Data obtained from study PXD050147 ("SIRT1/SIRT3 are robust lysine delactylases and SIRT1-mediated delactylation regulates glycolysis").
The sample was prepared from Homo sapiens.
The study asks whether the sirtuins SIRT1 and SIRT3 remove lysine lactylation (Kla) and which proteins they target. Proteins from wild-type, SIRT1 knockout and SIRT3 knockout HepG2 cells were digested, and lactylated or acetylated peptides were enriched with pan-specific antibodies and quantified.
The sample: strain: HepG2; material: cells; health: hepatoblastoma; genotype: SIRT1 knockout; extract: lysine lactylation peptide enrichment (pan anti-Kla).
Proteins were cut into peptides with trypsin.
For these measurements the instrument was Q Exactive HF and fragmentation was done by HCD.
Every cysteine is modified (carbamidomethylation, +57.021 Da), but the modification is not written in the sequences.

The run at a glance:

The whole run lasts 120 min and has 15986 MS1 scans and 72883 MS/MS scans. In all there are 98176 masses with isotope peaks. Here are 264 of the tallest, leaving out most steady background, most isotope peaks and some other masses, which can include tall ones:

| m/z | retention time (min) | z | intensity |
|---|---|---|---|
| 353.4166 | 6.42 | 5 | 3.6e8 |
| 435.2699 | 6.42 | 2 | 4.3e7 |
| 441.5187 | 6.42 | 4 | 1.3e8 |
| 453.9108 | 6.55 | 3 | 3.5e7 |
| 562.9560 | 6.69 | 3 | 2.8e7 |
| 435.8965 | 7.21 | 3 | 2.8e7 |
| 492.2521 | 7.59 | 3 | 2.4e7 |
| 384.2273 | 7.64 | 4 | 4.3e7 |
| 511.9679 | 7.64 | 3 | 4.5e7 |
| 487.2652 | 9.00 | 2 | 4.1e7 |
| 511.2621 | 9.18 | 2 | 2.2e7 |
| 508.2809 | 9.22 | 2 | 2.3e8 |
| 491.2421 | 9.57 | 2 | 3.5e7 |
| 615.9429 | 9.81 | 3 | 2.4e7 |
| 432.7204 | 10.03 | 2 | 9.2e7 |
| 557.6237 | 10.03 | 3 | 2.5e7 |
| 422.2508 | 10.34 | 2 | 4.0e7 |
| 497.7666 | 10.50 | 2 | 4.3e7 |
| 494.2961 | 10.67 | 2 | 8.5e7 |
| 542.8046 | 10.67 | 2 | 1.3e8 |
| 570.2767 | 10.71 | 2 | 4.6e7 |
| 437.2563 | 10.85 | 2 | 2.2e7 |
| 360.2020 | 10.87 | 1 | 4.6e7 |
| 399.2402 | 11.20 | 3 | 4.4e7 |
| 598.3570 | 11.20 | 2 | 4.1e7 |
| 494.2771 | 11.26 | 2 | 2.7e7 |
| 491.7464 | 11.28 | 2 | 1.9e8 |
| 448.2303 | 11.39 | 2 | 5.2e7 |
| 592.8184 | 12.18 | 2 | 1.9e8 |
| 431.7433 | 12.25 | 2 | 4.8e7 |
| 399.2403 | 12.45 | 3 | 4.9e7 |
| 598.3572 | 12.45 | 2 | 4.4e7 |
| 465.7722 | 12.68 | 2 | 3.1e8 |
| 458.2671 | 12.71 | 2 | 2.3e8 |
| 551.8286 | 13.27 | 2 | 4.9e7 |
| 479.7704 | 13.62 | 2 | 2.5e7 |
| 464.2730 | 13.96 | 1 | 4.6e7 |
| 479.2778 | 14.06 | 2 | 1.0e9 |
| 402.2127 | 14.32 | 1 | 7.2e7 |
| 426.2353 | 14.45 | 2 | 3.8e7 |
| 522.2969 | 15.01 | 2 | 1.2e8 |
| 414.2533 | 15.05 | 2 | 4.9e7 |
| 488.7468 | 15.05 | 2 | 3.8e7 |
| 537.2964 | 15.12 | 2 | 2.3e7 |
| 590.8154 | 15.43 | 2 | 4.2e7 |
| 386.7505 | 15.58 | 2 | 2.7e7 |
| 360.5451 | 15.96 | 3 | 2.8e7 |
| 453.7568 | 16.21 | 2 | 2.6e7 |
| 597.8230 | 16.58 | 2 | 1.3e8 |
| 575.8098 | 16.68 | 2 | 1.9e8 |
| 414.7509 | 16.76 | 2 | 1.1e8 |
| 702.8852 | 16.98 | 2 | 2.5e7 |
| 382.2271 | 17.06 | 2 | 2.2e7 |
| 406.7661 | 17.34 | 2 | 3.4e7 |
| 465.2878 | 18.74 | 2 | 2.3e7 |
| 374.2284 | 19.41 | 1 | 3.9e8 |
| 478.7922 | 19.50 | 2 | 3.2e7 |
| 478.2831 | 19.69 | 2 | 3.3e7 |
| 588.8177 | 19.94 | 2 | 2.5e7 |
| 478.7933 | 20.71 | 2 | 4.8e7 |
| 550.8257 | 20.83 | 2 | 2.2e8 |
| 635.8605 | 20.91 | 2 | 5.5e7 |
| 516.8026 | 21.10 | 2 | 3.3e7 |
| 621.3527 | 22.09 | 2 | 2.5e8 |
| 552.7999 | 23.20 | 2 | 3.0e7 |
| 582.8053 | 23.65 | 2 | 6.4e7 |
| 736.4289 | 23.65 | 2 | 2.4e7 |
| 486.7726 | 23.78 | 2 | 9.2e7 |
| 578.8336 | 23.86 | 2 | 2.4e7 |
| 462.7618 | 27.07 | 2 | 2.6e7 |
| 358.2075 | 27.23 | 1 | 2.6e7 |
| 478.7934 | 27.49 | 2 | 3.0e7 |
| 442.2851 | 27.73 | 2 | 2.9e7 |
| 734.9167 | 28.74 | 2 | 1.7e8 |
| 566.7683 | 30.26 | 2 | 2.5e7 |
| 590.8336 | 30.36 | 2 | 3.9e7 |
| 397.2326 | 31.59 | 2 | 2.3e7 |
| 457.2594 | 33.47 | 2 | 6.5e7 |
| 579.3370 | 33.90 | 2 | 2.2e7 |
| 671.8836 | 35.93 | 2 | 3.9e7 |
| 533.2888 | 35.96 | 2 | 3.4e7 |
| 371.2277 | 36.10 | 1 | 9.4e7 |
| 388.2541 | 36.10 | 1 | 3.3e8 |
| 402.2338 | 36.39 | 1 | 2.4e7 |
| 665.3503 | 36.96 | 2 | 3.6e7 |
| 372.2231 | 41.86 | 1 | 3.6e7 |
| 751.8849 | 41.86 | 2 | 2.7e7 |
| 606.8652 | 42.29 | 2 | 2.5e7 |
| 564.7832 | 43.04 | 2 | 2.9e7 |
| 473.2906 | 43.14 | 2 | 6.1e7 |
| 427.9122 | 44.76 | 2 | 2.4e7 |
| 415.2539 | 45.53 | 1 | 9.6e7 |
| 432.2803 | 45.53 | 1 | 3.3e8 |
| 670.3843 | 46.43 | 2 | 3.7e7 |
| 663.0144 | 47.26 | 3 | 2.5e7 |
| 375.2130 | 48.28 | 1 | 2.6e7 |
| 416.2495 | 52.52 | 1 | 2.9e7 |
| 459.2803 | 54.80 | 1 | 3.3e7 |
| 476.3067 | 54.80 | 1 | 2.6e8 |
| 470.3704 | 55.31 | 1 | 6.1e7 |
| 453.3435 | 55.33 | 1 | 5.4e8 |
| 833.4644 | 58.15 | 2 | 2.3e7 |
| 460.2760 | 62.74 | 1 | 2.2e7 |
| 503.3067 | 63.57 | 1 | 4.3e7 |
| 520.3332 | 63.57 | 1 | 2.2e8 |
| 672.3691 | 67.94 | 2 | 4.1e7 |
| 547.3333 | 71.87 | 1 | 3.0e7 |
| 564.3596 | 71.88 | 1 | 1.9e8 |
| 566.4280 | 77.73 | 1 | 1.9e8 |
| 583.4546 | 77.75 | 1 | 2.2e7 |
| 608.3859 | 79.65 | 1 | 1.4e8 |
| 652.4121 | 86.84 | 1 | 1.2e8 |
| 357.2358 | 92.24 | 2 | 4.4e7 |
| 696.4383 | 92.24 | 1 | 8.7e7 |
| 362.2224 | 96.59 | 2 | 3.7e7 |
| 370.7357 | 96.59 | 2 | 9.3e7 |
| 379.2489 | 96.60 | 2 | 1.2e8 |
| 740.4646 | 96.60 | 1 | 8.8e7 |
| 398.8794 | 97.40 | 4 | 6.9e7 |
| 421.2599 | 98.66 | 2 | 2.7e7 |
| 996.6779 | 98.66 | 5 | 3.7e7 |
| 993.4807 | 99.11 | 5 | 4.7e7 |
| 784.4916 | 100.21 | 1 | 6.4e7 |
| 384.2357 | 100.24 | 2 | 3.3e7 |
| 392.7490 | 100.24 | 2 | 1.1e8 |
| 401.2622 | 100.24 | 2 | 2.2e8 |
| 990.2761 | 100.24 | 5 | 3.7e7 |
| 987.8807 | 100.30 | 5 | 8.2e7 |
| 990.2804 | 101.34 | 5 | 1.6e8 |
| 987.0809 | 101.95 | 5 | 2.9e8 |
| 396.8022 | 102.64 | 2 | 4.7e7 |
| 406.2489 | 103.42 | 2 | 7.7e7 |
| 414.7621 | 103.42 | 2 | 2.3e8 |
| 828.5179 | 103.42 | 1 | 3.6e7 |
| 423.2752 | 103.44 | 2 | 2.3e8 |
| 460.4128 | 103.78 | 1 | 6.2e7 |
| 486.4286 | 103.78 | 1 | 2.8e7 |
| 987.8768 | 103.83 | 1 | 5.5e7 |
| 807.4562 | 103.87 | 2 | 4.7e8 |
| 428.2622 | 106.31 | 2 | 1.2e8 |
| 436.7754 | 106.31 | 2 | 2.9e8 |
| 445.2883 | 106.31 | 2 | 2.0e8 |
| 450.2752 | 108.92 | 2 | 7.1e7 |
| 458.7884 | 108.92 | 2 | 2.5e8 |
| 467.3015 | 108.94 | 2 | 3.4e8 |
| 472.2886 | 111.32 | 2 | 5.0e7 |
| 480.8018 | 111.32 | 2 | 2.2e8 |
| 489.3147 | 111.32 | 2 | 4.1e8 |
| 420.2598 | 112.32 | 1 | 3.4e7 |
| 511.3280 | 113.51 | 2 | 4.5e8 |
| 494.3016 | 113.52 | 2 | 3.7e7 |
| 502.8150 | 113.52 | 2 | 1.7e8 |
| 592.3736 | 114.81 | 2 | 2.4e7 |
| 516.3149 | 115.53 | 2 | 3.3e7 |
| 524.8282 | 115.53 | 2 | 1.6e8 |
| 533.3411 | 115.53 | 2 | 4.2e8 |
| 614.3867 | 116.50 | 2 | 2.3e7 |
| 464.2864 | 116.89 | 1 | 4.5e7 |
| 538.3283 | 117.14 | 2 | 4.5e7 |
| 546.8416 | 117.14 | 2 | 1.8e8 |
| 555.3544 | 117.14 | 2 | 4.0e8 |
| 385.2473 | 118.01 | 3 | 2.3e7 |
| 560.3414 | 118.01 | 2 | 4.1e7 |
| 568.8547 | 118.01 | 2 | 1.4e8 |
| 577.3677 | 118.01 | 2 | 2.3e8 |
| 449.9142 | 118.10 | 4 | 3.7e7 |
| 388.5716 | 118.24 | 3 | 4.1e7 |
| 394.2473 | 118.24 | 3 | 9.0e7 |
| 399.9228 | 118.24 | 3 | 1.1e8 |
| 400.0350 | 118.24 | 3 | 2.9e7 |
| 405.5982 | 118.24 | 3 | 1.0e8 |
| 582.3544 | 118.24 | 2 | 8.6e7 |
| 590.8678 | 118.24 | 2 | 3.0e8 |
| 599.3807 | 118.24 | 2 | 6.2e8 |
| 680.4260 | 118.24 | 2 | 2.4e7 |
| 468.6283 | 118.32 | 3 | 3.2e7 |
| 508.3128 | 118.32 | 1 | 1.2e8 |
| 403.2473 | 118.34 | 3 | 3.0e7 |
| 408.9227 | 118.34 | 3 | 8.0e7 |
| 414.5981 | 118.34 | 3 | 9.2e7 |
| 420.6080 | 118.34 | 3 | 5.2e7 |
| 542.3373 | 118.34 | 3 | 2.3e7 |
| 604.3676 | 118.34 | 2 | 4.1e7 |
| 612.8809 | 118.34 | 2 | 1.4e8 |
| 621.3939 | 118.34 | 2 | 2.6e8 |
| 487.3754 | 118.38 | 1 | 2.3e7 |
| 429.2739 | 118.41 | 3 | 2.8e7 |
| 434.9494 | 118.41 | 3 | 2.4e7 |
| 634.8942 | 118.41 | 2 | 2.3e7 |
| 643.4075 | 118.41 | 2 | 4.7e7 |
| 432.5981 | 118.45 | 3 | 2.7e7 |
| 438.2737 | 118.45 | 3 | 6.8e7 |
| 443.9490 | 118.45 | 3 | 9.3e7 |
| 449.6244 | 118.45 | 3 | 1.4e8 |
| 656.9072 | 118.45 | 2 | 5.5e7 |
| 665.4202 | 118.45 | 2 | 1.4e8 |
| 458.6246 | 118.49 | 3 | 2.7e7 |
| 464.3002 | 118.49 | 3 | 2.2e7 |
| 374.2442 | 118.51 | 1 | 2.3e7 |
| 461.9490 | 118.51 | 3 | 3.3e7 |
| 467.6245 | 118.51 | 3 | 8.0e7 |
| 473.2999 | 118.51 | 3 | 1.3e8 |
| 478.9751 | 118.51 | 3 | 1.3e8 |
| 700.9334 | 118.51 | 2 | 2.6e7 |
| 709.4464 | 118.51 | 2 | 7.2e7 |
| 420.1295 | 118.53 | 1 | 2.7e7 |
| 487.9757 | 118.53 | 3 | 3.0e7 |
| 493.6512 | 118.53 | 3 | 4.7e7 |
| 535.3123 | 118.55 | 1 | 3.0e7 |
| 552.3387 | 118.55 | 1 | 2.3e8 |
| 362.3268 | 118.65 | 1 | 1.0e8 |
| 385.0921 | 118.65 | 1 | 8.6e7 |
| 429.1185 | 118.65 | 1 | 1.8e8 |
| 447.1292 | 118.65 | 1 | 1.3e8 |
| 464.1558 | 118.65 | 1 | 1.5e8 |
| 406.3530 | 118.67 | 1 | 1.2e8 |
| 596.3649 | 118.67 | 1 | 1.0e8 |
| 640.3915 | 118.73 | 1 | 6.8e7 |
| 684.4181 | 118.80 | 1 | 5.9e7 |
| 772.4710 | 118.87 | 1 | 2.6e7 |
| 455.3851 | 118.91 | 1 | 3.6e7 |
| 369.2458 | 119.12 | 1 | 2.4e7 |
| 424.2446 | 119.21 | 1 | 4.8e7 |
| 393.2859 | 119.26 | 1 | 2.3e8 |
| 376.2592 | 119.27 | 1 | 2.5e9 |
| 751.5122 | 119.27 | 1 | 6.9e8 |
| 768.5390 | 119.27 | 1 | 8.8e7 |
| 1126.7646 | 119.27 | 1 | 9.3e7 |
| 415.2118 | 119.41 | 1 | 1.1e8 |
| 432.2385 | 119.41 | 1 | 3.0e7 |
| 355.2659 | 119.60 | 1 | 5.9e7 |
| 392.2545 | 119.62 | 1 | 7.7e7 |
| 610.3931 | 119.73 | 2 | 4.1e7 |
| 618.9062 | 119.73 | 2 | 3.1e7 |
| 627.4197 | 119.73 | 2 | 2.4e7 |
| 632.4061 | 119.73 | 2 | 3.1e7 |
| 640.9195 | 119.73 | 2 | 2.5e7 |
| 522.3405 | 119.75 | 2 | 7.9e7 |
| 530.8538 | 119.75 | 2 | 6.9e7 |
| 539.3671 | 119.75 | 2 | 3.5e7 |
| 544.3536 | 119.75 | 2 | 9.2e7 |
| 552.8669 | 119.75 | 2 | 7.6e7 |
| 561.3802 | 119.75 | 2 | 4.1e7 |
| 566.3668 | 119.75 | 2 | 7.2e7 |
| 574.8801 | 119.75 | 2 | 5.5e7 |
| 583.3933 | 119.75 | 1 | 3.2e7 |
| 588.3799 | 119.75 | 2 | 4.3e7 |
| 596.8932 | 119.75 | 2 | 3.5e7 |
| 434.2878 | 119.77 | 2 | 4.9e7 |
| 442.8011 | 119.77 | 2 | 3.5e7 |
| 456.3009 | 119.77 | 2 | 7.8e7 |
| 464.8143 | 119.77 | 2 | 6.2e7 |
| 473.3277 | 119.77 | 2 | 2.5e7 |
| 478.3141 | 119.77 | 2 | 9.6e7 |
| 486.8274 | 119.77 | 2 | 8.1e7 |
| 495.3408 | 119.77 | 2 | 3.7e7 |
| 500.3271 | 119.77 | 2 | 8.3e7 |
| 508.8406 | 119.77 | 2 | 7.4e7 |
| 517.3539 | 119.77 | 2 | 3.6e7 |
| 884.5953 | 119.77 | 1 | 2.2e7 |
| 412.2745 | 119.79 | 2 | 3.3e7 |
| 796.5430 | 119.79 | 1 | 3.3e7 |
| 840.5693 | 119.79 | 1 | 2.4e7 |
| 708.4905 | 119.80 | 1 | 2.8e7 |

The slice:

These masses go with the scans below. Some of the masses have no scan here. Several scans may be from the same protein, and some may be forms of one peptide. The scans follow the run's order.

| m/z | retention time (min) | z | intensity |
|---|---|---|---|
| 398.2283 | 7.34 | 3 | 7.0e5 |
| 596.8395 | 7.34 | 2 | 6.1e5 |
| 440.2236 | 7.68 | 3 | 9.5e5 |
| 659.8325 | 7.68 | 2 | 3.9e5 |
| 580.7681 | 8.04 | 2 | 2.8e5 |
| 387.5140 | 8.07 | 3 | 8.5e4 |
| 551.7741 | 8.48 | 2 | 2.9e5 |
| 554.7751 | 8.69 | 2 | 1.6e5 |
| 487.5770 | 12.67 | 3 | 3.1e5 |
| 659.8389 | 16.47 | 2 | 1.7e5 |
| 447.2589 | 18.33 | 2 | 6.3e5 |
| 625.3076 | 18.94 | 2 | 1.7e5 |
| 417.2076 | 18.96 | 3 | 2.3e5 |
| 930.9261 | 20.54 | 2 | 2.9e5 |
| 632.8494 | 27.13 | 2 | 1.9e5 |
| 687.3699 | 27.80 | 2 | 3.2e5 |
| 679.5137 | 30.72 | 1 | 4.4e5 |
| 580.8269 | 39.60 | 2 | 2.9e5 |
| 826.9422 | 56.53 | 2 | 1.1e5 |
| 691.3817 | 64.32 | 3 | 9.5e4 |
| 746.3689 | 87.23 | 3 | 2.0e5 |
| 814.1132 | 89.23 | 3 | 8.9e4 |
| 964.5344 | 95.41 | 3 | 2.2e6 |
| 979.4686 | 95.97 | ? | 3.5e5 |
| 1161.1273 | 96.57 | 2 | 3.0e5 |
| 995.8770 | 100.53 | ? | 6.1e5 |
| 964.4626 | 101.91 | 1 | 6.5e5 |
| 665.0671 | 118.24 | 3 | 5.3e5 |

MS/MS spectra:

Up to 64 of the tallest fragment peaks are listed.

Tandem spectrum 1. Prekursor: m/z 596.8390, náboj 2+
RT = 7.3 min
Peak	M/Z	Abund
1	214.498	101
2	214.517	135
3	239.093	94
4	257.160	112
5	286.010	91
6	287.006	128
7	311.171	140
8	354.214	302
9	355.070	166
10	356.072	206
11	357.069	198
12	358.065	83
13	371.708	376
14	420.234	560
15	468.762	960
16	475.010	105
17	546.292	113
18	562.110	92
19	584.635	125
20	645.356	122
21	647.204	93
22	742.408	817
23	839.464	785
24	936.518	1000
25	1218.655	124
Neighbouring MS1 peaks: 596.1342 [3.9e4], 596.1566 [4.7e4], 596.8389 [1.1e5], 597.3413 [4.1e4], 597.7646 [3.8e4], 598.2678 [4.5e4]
Sequence: AGKPPPPGK[Lactyl]SGK
Estimated confidence: less likely, 30%
Protein: E3 SUMO-protein ligase CBX4 (CBX4, O00257), if the peptide is right
Identified fragments: 257.160 (b3+) | 354.214 (b4+) | 371.708 (y7++) | 420.234 (y8++) | 468.762 (y9++) | 645.356 (y6+) | 742.408 (y7+) | 839.464 (y8+) | 936.518 (y9+)

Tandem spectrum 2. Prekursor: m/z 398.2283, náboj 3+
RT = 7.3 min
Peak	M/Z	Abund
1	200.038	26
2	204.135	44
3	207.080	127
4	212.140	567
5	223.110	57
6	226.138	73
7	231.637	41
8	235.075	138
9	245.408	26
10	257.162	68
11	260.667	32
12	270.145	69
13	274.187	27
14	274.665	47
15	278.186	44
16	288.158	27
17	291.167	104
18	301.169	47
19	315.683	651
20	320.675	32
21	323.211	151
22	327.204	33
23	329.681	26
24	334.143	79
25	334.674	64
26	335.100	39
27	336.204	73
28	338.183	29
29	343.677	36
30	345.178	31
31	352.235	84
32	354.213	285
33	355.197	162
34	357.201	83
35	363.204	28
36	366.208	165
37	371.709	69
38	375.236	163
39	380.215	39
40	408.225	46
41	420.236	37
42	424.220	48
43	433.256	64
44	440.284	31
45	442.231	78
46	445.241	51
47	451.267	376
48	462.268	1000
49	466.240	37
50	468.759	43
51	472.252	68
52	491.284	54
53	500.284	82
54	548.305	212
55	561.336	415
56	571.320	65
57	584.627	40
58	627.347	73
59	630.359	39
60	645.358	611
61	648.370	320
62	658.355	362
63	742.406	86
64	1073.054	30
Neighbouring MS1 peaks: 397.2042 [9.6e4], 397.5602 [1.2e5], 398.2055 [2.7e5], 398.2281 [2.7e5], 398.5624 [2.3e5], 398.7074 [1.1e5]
Sequence: AGKPPPPGK[Lactyl]SGK
Estimated confidence: more likely than not, 75%
Protein: E3 SUMO-protein ligase CBX4 (CBX4, O00257), if the peptide is right
Identified fragments: 204.135 (y2+) | 226.138 (b5++) | 257.162 (b3+) | 274.665 (b6++) | 291.167 (y3+) | 323.211 (int(KPP)) | 336.204 (b4-H2O+) | 345.178 (int(GK[Lactyl]S)) | 354.213 (b4+) | 355.197 (int(PGK[Lactyl])) | 371.709 (y7++) | 420.236 (y8++) | 433.256 (b5-H2O+) | 442.231 (int(PGK[Lactyl]S)) | 451.267 (b5+) | 468.759 (y9++) | 491.284 (y4+) | 548.305 (y5+) | 627.347 (y6-H2O+) | 645.358 (y6+) | 742.406 (y7+)

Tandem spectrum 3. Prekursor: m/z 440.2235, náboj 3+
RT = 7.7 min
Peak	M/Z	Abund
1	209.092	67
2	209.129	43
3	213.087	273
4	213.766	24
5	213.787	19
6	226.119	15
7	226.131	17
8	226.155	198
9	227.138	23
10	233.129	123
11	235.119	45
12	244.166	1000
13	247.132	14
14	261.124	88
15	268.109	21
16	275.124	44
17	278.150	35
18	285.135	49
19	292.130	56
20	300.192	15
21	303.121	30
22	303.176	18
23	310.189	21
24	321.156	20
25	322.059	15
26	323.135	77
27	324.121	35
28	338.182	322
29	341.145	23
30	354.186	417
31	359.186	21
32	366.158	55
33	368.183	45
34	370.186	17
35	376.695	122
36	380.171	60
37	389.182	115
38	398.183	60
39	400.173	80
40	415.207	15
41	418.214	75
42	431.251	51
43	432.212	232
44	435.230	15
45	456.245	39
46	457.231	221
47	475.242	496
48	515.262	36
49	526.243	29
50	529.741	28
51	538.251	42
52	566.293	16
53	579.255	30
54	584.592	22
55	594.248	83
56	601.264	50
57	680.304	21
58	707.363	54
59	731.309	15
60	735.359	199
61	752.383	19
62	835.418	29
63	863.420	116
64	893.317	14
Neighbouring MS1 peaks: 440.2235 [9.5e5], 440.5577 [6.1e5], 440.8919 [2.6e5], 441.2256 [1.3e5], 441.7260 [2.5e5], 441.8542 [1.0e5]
Sequence: K[Lactyl]HHPYQPDPK
Estimated confidence: more likely than not, 75%
Protein: E3 SUMO-protein ligase CBX4 (CBX4, O00257), if the peptide is right
Identified fragments: 213.087 (int(PD)) | 226.119 (int(QP)) | 226.155 (y2-H2O+) | 227.138 (y2-NH3+) | 233.129 (int(PY-CO)) | 235.119 (int(HP)) | 244.166 (y2+) | 247.132 (int(HH-CO)) | 261.124 (int(PY)) | 275.124 (int(HH)) | 292.130 (int(YQ)) | 310.189 (a2+) | 321.156 (b2-NH3+) | 338.182 (b2+) | 341.145 (int(QPD)) | 368.183 (b5++) | 389.182 (int(PYQ)) | 398.183 (int(HPY)) | 432.212 (b6++) | 456.245 (y4+) | 457.231 (b3-H2O+) | 475.242 (b3+) | 526.243 (int(HPYQ)) | 529.741 (b8-NH3++) | 538.251 (b8++) | 566.293 (y5-H2O+) | 601.264 (int(PYQPD)) | 707.363 (a5+) | 735.359 (b5+) | 835.418 (a6+) | 863.420 (b6+)

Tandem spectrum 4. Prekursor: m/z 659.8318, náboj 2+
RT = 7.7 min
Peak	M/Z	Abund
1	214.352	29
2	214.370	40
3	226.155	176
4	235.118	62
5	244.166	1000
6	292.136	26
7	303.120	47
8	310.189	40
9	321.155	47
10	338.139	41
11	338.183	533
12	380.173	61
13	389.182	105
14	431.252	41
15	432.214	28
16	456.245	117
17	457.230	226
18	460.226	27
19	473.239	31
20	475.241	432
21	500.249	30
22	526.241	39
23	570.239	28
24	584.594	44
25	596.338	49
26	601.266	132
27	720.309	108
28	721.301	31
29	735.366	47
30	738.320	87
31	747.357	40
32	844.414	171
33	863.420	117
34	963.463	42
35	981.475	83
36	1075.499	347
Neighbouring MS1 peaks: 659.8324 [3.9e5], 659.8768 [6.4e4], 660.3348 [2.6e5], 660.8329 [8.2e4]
Sequence: K[Lactyl]HHPYQPDPK
Estimated confidence: more likely than not, 75%
Protein: E3 SUMO-protein ligase CBX4 (CBX4, O00257), if the peptide is right
Identified fragments: 226.155 (y2-H2O+) | 235.118 (int(HP)) | 244.166 (y2+) | 310.189 (a2+) | 321.155 (b2-NH3+) | 338.183 (b2+) | 389.182 (int(PYQ)) | 432.214 (b6++) | 456.245 (y4+) | 457.230 (b3-H2O+) | 475.241 (b3+) | 526.241 (int(HPYQ)) | 601.266 (int(PYQPD)) | 735.366 (b5+) | 747.357 (y6+) | 844.414 (y7+) | 863.420 (b6+) | 963.463 (y8-H2O+) | 981.475 (y8+) | 1075.499 (b8+)

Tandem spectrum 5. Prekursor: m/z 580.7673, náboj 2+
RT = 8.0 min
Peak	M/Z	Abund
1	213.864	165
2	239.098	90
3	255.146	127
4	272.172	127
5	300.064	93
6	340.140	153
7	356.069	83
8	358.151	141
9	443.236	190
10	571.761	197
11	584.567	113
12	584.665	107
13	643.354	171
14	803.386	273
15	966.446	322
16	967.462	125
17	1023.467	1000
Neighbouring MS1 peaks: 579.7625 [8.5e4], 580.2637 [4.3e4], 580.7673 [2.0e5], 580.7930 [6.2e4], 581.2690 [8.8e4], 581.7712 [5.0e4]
Sequence: HGYCK[Lactyl]GNPR
Estimated confidence: highly likely, 90%
Protein: Serine/threonine-protein kinase RIO1 (RIOK1, Q9BRS2)
Identified fragments: 255.146 (y2-NH3+) | 272.172 (y2+) | 340.140 (b3-H2O+) | 358.151 (b3+) | 443.236 (y4+) | 571.761 (precursor-H2O++) | 643.354 (y5+) | 803.386 (y6+) | 966.446 (y7+) | 1023.467 (y8+)

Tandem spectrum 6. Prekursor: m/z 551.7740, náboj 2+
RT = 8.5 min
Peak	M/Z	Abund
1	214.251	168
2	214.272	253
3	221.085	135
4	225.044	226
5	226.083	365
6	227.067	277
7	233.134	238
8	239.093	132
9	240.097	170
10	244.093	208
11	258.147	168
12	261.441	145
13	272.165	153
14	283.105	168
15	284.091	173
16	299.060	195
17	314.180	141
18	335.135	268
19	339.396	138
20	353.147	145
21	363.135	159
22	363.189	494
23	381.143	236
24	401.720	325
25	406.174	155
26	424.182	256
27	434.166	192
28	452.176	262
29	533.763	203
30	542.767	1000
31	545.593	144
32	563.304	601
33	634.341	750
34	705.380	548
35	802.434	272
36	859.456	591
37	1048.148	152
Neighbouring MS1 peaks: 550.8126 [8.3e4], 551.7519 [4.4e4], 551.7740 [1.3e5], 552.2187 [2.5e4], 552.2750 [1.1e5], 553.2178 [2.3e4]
Sequence: QDGPAAK[Lactyl]SEK
Estimated confidence: more likely than not, 75%
Protein: G-patch domain and KOW motifs-containing protein (GPKOW, Q92917), if the peptide is right
Identified fragments: 226.083 (b2-H2O+) | 227.067 (b2-NH3+) | 244.093 (b2+) | 258.147 (y2-H2O+) | 283.105 (b3-H2O+) | 284.091 (b3-NH3+) | 363.189 (y3+) | 381.143 (b4-NH3+) | 401.720 (y7++) | 452.176 (b5-NH3+) | 542.767 (precursor-H2O++) | 563.304 (y4+) | 634.341 (y5+) | 705.380 (y6+) | 802.434 (y7+) | 859.456 (y8+)

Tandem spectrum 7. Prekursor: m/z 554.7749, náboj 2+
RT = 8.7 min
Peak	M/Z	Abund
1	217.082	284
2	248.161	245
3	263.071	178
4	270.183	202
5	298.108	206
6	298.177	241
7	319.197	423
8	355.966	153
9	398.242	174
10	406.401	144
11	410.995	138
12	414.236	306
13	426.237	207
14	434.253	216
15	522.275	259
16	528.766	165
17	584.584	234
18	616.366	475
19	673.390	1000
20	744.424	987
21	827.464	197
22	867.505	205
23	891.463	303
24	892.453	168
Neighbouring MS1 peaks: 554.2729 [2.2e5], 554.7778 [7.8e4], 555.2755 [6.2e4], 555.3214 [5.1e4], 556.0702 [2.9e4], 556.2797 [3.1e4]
Sequence: TDM[Oxidation]AGPK[Lactyl]ATK at M+1
Estimated confidence: highly likely, 90%
Protein: Carbonyl reductase [NADPH] 1 (CBR1, P16152)
Identified fragments: 217.082 (b2+) | 248.161 (y2+) | 263.071 (int(DM[Oxidation])) | 270.183 (int(PK[Lactyl]-CO)) | 298.177 (int(PK[Lactyl])) | 319.197 (y3+) | 426.237 (int(AGPK[Lactyl])) | 522.275 (precursor-CH4SO++) | 616.366 (y5+) | 673.390 (y6+) | 744.424 (y7+) | 827.464 (y8-CH4SO+) | 891.463 (y8+)

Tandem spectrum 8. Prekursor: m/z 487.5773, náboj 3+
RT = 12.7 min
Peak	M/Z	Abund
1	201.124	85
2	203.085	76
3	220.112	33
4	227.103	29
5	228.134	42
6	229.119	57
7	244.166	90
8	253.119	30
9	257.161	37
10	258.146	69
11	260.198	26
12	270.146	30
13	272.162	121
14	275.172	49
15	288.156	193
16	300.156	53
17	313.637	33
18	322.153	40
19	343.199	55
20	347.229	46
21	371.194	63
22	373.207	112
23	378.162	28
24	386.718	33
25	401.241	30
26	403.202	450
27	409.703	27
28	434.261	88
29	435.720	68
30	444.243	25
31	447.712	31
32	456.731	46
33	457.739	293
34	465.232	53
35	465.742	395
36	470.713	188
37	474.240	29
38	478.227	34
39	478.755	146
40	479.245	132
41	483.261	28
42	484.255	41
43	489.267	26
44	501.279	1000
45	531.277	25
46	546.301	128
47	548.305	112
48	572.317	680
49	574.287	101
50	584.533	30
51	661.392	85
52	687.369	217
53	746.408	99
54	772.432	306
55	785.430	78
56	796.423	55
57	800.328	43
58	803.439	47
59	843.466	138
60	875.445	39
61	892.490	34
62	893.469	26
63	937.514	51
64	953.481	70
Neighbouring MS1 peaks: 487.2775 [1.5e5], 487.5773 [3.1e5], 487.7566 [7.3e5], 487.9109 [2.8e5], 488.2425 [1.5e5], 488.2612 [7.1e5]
Sequence: GQGHQYELNSK[Lactyl]K
Estimated confidence: less likely, 25%
Also possible: GQGHQYELNSKK[Lactyl], less likely, 15%
Protein: E3 SUMO-protein ligase CBX4 (CBX4, O00257), if the peptide is right
Identified fragments for the leading candidate: 347.229 (y2+) | 386.718 (y6-H2O++) | 434.261 (y3+) | 531.277 (y4-NH3+) | 548.305 (y4+) | 661.392 (y5+) | 772.432 (y6-H2O+) | 800.328 (b7+) | 953.481 (y7+)

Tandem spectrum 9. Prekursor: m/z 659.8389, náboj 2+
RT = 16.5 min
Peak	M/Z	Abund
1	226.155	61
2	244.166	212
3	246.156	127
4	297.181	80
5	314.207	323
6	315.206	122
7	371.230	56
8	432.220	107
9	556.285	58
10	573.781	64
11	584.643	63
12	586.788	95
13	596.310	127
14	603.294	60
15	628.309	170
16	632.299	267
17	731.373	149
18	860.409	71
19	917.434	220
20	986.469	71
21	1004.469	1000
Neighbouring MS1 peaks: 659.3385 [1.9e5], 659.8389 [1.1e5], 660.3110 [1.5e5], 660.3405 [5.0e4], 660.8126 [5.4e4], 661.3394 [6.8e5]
Sequence: IK[Lactyl]SGEVAEGEAR at M+1
Estimated confidence: highly likely, 90%
Protein: E3 SUMO-protein ligase CBX4 (CBX4, O00257)
Identified fragments: 246.156 (y2+) | 297.181 (b2-NH3+) | 314.207 (b2+) | 432.220 (y4+) | 632.299 (y6+) | 731.373 (y7+) | 860.409 (y8+) | 917.434 (y9+) | 1004.469 (y10+)

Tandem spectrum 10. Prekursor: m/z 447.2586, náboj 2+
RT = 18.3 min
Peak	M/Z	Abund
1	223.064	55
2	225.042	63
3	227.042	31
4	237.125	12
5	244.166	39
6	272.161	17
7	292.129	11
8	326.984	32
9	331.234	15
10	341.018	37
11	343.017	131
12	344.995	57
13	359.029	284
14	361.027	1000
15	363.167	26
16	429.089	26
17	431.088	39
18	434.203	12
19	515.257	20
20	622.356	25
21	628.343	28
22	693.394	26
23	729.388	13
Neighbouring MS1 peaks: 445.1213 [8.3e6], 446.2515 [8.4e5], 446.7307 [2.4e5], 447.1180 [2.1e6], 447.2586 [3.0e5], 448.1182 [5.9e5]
Sequence: K[Lactyl]AYQALK
Estimated confidence: about even, 40%
Protein: Ribosomal protein uL30-like (RPL7L1, Q6DKI1), if the peptide is right
Identified fragments: 244.166 (a2+) | 272.161 (b2+) | 331.234 (y3+) | 622.356 (y5+) | 693.394 (y6+) | 729.388 (b6-H2O+)

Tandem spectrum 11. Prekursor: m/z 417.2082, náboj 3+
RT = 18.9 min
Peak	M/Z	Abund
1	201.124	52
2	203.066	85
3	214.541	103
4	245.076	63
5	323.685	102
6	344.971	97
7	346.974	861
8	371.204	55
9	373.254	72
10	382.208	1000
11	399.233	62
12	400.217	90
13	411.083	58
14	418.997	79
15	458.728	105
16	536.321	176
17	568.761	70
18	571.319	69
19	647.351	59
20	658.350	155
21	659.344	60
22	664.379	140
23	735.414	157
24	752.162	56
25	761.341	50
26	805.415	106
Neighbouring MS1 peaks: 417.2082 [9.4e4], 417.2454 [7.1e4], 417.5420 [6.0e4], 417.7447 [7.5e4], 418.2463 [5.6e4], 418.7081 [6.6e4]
Sequence: LSDEFSK[Lactyl]SHK
Estimated confidence: highly likely, 90%
Protein: ATP-dependent RNA helicase DDX50 (DDX50, Q9BQ39)
Identified fragments: 201.124 (b2+) | 371.204 (y3+) | 458.728 (y7-H2O++) | 568.761 (y9++) | 571.319 (y4+) | 658.350 (y5+) | 805.415 (y6+)

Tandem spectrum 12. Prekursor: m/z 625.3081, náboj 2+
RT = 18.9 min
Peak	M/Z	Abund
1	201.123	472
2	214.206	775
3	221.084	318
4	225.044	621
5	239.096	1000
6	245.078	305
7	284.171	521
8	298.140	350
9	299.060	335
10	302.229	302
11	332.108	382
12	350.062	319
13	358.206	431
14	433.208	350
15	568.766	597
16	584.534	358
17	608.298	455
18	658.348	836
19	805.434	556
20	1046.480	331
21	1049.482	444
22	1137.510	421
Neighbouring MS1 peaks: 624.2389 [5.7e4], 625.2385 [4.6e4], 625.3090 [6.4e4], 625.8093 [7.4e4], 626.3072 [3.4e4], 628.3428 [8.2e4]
The same neutral mass as scan 11, at another charge and at about the same time. Shared peaks include scan 11's b2+, y5+, y6+ and y9++.
Sequence: LSDEFSK[Lactyl]SHK
Estimated confidence: highly likely, 85%
Protein: ATP-dependent RNA helicase DDX50 (DDX50, Q9BQ39)
Identified fragments: 201.123 (b2+) | 284.171 (y2+) | 298.140 (b3-H2O+) | 332.108 (int(SDE)) | 568.766 (y9++) | 658.348 (y5+) | 805.434 (y6+) | 1049.482 (y8+)

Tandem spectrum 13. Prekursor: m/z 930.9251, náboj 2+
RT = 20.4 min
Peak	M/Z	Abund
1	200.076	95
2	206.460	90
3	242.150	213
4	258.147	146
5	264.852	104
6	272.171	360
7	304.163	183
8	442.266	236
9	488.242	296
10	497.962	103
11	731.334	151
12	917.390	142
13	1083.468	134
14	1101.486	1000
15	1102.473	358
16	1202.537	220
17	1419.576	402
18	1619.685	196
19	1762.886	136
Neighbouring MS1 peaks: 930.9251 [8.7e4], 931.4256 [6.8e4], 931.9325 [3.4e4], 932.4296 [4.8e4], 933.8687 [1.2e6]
Sequence: IQK[Lactyl]GCTPSGEGADSEPR
Estimated confidence: highly likely, 90%
Protein: G-patch domain and KOW motifs-containing protein (GPKOW, Q92917)
Identified fragments: 242.150 (b2+) | 272.171 (y2+) | 442.266 (b3+) | 488.242 (y4+) | 731.334 (y7+) | 917.390 (y9+) | 1083.468 (y11-H2O+) | 1101.486 (y11+) | 1202.537 (y12+) | 1419.576 (y14+) | 1619.685 (y15+)

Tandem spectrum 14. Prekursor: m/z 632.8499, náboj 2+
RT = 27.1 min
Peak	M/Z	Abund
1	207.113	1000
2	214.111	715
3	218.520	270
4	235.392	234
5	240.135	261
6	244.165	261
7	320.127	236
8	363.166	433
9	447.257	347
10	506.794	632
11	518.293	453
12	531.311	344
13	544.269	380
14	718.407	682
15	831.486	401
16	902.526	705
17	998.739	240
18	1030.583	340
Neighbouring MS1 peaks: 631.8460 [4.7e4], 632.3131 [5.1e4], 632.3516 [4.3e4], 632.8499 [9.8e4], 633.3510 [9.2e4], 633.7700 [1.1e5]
Sequence: AYQALK[Lactyl]ATQAK
Estimated confidence: highly likely, 90%
Protein: Ribosomal protein uL30-like (RPL7L1, Q6DKI1)
Identified fragments: 207.113 (a2+) | 363.166 (b3+) | 447.257 (y4+) | 506.794 (y9-H2O++) | 518.293 (y5+) | 718.407 (y6+) | 831.486 (y7+) | 902.526 (y8+) | 1030.583 (y9+)

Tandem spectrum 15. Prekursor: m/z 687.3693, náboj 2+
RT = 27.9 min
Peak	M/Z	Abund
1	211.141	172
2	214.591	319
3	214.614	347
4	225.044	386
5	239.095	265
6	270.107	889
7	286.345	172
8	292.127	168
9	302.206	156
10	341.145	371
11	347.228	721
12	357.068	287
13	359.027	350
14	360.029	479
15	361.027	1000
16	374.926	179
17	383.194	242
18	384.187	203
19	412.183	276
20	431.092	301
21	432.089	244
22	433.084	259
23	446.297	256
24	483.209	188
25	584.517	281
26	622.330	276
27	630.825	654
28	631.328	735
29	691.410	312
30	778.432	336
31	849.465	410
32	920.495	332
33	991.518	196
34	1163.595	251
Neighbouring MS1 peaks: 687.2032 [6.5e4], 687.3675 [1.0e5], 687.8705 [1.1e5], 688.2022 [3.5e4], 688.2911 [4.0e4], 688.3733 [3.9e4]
Sequence: LPGDAAASSSAVK[Lactyl]K
Estimated confidence: more likely than not, 80%
Also possible: LPGDAAASSSAVKK[Lactyl], less likely, 5%
Protein: RNA polymerase I-specific transcription initiation factor RRN3 (RRN3, Q9NYV6)
Identified fragments for the leading candidate: 211.141 (b2+) | 270.107 (int(PGD)) | 341.145 (int(PGDA)) | 347.228 (y2+) | 383.194 (b4+) | 412.183 (int(PGDAA)) | 446.297 (y3+) | 630.825 (y13++) | 631.328 (y13++ 13C) | 691.410 (y6+) | 778.432 (y7+) | 849.465 (y8+) | 920.495 (y9+) | 1163.595 (y12+)

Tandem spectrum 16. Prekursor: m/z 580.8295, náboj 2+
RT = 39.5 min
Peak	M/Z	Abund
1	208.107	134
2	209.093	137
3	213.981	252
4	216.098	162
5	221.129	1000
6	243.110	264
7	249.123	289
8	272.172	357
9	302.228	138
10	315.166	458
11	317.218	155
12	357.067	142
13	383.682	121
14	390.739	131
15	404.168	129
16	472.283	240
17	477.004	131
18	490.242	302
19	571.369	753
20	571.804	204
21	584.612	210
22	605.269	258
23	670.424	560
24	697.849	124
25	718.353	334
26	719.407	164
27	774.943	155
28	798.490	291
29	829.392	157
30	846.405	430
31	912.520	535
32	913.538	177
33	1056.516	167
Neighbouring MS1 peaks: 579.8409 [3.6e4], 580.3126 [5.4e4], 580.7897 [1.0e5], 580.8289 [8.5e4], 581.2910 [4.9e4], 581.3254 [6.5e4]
Sequence: TFNQVVK[Lactyl]PR
Estimated confidence: highly likely, 90%
Protein: G-patch domain and KOW motifs-containing protein (GPKOW, Q92917)
Identified fragments: 221.129 (a2+) | 249.123 (b2+) | 272.172 (y2+) | 472.283 (y3+) | 670.424 (y5+) | 798.490 (y6+) | 912.520 (y7+)

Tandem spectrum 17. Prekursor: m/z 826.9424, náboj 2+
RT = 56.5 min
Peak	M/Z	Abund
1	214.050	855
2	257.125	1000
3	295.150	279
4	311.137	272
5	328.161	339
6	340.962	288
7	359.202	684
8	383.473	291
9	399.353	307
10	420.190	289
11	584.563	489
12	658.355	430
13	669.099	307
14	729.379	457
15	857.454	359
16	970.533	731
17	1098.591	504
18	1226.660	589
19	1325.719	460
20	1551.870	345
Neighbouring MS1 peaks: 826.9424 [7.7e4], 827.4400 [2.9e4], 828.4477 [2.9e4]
Sequence: GQAAVQQLQAEGLSPR
Estimated confidence: almost certain, 98%
Protein: Carbonyl reductase [NADPH] 1 (CBR1, P16152) (or a close relative)
Identified fragments: 257.125 (b3+) | 311.137 (b4-NH3+) | 328.161 (b4+) | 359.202 (y3+) | 658.355 (y6+) | 729.379 (y7+) | 857.454 (y8+) | 970.533 (y9+) | 1098.591 (y10+) | 1226.660 (y11+) | 1325.719 (y12+)

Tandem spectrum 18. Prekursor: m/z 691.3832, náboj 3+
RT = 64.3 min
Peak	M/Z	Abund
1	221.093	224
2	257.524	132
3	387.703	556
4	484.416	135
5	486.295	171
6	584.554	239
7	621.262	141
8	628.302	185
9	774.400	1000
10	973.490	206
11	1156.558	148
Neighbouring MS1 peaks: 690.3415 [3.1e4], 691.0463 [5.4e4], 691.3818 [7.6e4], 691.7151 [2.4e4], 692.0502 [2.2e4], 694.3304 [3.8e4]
Sequence: GYLGAVKPLAGAAGAPGK[Lactyl]GSEK at M+1
Estimated confidence: less likely, 35%
Also possible: GYLGAVKPLAGAAGAPGKGSEK[Lactyl] at M+1, less likely, 5%
Protein: E3 SUMO-protein ligase CBX4 (CBX4, O00257), if the peptide is right
Identified fragments for the leading candidate: 221.093 (b2+) | 387.703 (y7++) | 774.400 (y7+) | 973.490 (y10+)

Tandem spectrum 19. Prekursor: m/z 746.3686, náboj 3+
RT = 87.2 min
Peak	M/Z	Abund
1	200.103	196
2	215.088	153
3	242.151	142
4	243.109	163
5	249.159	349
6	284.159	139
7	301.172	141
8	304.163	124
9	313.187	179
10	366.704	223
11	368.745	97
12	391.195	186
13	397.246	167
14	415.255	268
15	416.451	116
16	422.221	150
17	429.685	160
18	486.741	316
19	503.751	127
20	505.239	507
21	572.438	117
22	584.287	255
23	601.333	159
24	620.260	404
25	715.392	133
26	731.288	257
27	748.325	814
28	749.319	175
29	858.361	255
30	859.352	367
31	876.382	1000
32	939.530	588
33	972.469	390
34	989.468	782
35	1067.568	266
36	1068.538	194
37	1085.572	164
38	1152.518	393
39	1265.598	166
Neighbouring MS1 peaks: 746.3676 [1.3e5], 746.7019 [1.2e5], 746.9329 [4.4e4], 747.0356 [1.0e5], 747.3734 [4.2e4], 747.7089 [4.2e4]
Sequence: K[Lactyl]TLWNQELYIQQDNSER
Estimated confidence: more likely than not, 75%
Protein: G-patch domain and KOW motifs-containing protein (GPKOW, Q92917), if the peptide is right
Identified fragments: 242.151 (int(IQ)) | 243.109 (int(NQ)) | 284.159 (b2-H2O+) | 301.172 (b4++) | 304.163 (y2+) | 391.195 (y3+) | 397.246 (b3-H2O+) | 415.255 (b3+) | 422.221 (b6++) | 429.685 (y7-H2O++) | 486.741 (b7++) | 505.239 (y4+) | 601.333 (b4+) | 620.260 (y5+) | 715.392 (b5+) | 731.288 (y6-NH3+) | 748.325 (y6+) | 858.361 (y7-H2O+) | 859.352 (y7-NH3+) | 876.382 (y7+) | 972.469 (b7+) | 989.468 (y8+) | 1067.568 (b8-H2O+) | 1068.538 (b8-NH3+) | 1085.572 (b8+) | 1152.518 (y9+) | 1265.598 (y10+)

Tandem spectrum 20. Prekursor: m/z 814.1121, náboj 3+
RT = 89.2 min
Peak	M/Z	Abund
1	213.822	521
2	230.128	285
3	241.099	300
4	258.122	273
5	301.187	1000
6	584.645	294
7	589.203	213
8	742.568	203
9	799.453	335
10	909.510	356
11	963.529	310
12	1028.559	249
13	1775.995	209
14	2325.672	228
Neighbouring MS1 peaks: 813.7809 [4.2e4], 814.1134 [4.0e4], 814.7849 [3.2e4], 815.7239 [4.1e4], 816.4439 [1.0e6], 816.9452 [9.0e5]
Sequence: WAQGAGAK[Lactyl]GYLGAVKPLAGAAGAPGK at M+1
Estimated confidence: less likely, 35%
Also possible: WAQGAGAKGYLGAVK[Lactyl]PLAGAAGAPGK at M+1, less likely, 5%
Protein: E3 SUMO-protein ligase CBX4 (CBX4, O00257), if the peptide is right
Identified fragments for the leading candidate: 230.128 (a2+) | 258.122 (b2+) | 301.187 (y3+) | 799.453 (y18++) | 909.510 (y11+) | 963.529 (y21++)

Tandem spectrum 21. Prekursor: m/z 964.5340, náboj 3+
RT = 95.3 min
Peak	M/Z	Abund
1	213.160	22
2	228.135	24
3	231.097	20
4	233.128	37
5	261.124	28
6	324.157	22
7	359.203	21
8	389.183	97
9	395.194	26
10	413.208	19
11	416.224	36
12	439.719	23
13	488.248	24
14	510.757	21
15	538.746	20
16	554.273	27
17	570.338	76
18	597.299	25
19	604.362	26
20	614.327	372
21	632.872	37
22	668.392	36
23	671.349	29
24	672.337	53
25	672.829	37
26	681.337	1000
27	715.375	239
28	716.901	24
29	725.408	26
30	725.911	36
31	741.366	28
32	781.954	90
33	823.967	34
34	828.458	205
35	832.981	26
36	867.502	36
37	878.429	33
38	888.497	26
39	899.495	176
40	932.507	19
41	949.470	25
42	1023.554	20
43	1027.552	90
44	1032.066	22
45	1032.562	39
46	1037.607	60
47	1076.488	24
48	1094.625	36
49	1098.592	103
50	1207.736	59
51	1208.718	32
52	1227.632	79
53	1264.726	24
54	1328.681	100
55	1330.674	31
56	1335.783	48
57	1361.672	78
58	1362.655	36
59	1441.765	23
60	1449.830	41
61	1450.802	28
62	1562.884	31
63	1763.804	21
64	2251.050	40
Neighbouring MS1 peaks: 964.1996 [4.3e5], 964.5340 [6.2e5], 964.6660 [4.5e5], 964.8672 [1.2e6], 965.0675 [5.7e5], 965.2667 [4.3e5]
Sequence: VNSLRPK[Lactyl]GLGLGANLTEAQALTPTGPSR at M+1
Estimated confidence: highly likely, 90%
Protein: G-patch domain and KOW motifs-containing protein (GPKOW, Q92917)
Identified fragments: 228.135 (int(NL)) | 231.097 (int(TE)) | 359.203 (y3+) | 416.224 (y4+) | 570.338 (b5+) | 597.299 (y6-NH3+) | 604.362 (b11++) | 614.327 (y6+) | 632.872 (b12++) | 668.392 (b13++) | 715.375 (y7+) | 716.901 (b14-NH3++) | 725.408 (b14++) | 725.911 (b14++ 13C) | 781.954 (b15++) | 823.967 (b16-NH3++) | 828.458 (y8+) | 867.502 (b7+) | 888.497 (b17-NH3++) | 899.495 (y9+) | 932.507 (b18++) | 1023.554 (b20-NH3++) | 1027.552 (y10+) | 1032.066 (b20++) | 1032.562 (b20++ 13C) | 1037.607 (b9+) | 1094.625 (b10+) | 1098.592 (y11+) | 1227.632 (y12+) | 1264.726 (b12+) | 1328.681 (y13+) | 1335.783 (b13+) | 1441.765 (y14+) | 1449.830 (b14+) | 1562.884 (b15+)

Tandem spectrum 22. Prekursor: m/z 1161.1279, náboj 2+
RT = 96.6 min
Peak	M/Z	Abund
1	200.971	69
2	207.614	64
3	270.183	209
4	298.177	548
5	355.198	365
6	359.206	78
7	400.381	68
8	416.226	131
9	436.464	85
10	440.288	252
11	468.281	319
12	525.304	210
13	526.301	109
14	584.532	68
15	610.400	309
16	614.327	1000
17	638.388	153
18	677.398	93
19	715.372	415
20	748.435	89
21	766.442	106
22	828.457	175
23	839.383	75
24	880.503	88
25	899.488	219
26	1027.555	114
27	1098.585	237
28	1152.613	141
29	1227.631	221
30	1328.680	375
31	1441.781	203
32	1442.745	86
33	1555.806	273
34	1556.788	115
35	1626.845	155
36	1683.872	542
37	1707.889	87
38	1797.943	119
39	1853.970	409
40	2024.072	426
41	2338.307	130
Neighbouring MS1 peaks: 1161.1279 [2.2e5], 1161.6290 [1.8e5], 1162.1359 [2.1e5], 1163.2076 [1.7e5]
Sequence: PK[Lactyl]GLGLGANLTEAQALTPTGPSR
Estimated confidence: highly likely, 90%
Protein: G-patch domain and KOW motifs-containing protein (GPKOW, Q92917)
Identified fragments: 270.183 (a2+) | 298.177 (b2+) | 355.198 (b3+) | 359.206 (y3+) | 416.226 (y4+) | 440.288 (a4+) | 468.281 (b4+) | 525.304 (b5+) | 614.327 (y6+) | 638.388 (b6+) | 677.398 (b7-H2O+) | 715.372 (y7+) | 748.435 (b8-H2O+) | 766.442 (b8+) | 828.457 (y8+) | 899.488 (y9+) | 1027.555 (y10+) | 1098.585 (y11+) | 1152.613 (precursor-NH3++) | 1227.631 (y12+) | 1328.680 (y13+) | 1441.781 (y14+) | 1555.806 (y15+) | 1626.845 (y16+) | 1683.872 (y17+) | 1853.970 (y19+) | 2024.072 (y21+)

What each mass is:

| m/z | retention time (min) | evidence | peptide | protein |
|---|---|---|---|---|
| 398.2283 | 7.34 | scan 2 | AGKPPPPGK[Lactyl]SGK (uncertain) | CBX4, if the peptide is right |
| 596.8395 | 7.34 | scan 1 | AGKPPPPGK[Lactyl]SGK (only a guess) | CBX4, if the peptide is right |
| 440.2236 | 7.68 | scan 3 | K[Lactyl]HHPYQPDPK (uncertain) | CBX4, if the peptide is right |
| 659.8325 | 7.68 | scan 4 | K[Lactyl]HHPYQPDPK (uncertain) | CBX4, if the peptide is right |
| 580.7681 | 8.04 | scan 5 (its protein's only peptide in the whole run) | HGYCK[Lactyl]GNPR | RIOK1 (rests on one peptide) |
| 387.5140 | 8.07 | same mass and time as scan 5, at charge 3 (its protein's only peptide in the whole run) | HGYCK[Lactyl]GNPR | RIOK1 (rests on one peptide) |
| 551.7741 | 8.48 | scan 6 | QDGPAAK[Lactyl]SEK (uncertain) | GPKOW, if the peptide is right |
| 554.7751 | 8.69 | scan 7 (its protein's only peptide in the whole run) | TDM[Oxidation]AGPK[Lactyl]ATK at M+1 | CBR1 (rests on one peptide) |
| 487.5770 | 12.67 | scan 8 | GQGHQYELNSK[Lactyl]K (only a guess) | CBX4, if the peptide is right |
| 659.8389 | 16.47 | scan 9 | IK[Lactyl]SGEVAEGEAR at M+1 | CBX4 |
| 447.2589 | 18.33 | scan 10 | K[Lactyl]AYQALK (only a guess) | RPL7L1, if the peptide is right |
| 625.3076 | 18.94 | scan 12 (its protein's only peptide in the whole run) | LSDEFSK[Lactyl]SHK | DDX50 (rests on one peptide) |
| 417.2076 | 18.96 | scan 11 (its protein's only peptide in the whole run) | LSDEFSK[Lactyl]SHK | DDX50 (rests on one peptide) |
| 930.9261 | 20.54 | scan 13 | IQK[Lactyl]GCTPSGEGADSEPR | GPKOW |
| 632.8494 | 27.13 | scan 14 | AYQALK[Lactyl]ATQAK | RPL7L1 |
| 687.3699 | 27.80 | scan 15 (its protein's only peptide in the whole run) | LPGDAAASSSAVK[Lactyl]K (site uncertain) | RRN3 (rests on one peptide) |
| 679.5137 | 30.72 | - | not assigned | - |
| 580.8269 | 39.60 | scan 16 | TFNQVVK[Lactyl]PR | GPKOW |
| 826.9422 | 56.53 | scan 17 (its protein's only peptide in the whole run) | GQAAVQQLQAEGLSPR | CBR1 (or a close relative) (rests on one peptide) |
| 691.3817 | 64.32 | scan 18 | GYLGAVKPLAGAAGAPGK[Lactyl]GSEK at M+1 (only a guess) | CBX4, if the peptide is right |
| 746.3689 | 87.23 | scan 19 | K[Lactyl]TLWNQELYIQQDNSER (uncertain) | GPKOW, if the peptide is right |
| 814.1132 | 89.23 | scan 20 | WAQGAGAK[Lactyl]GYLGAVKPLAGAAGAPGK at M+1 (only a guess) | CBX4, if the peptide is right |
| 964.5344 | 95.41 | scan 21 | VNSLRPK[Lactyl]GLGLGANLTEAQALTPTGPSR at M+1 | GPKOW |
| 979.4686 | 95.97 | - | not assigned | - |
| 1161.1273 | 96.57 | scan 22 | PK[Lactyl]GLGLGANLTEAQALTPTGPSR | GPKOW |
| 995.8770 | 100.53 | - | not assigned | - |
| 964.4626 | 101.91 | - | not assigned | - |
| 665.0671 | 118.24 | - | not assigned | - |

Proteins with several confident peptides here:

- Scans 7 and 17: 2 peptides of Carbonyl reductase [NADPH] 1 (CBR1, P16152). These scans cover residues 43-58 and 233-242 of its 277 residues. 1 of the peptides could also come from a close relative.
- Scans 13, 16, 21 and 22: 4 peptides of G-patch domain and KOW motifs-containing protein (GPKOW, Q92917). These scans cover residues 133-149 and 186-222 of its 476 residues. Scans 6 and 19 may belong here too.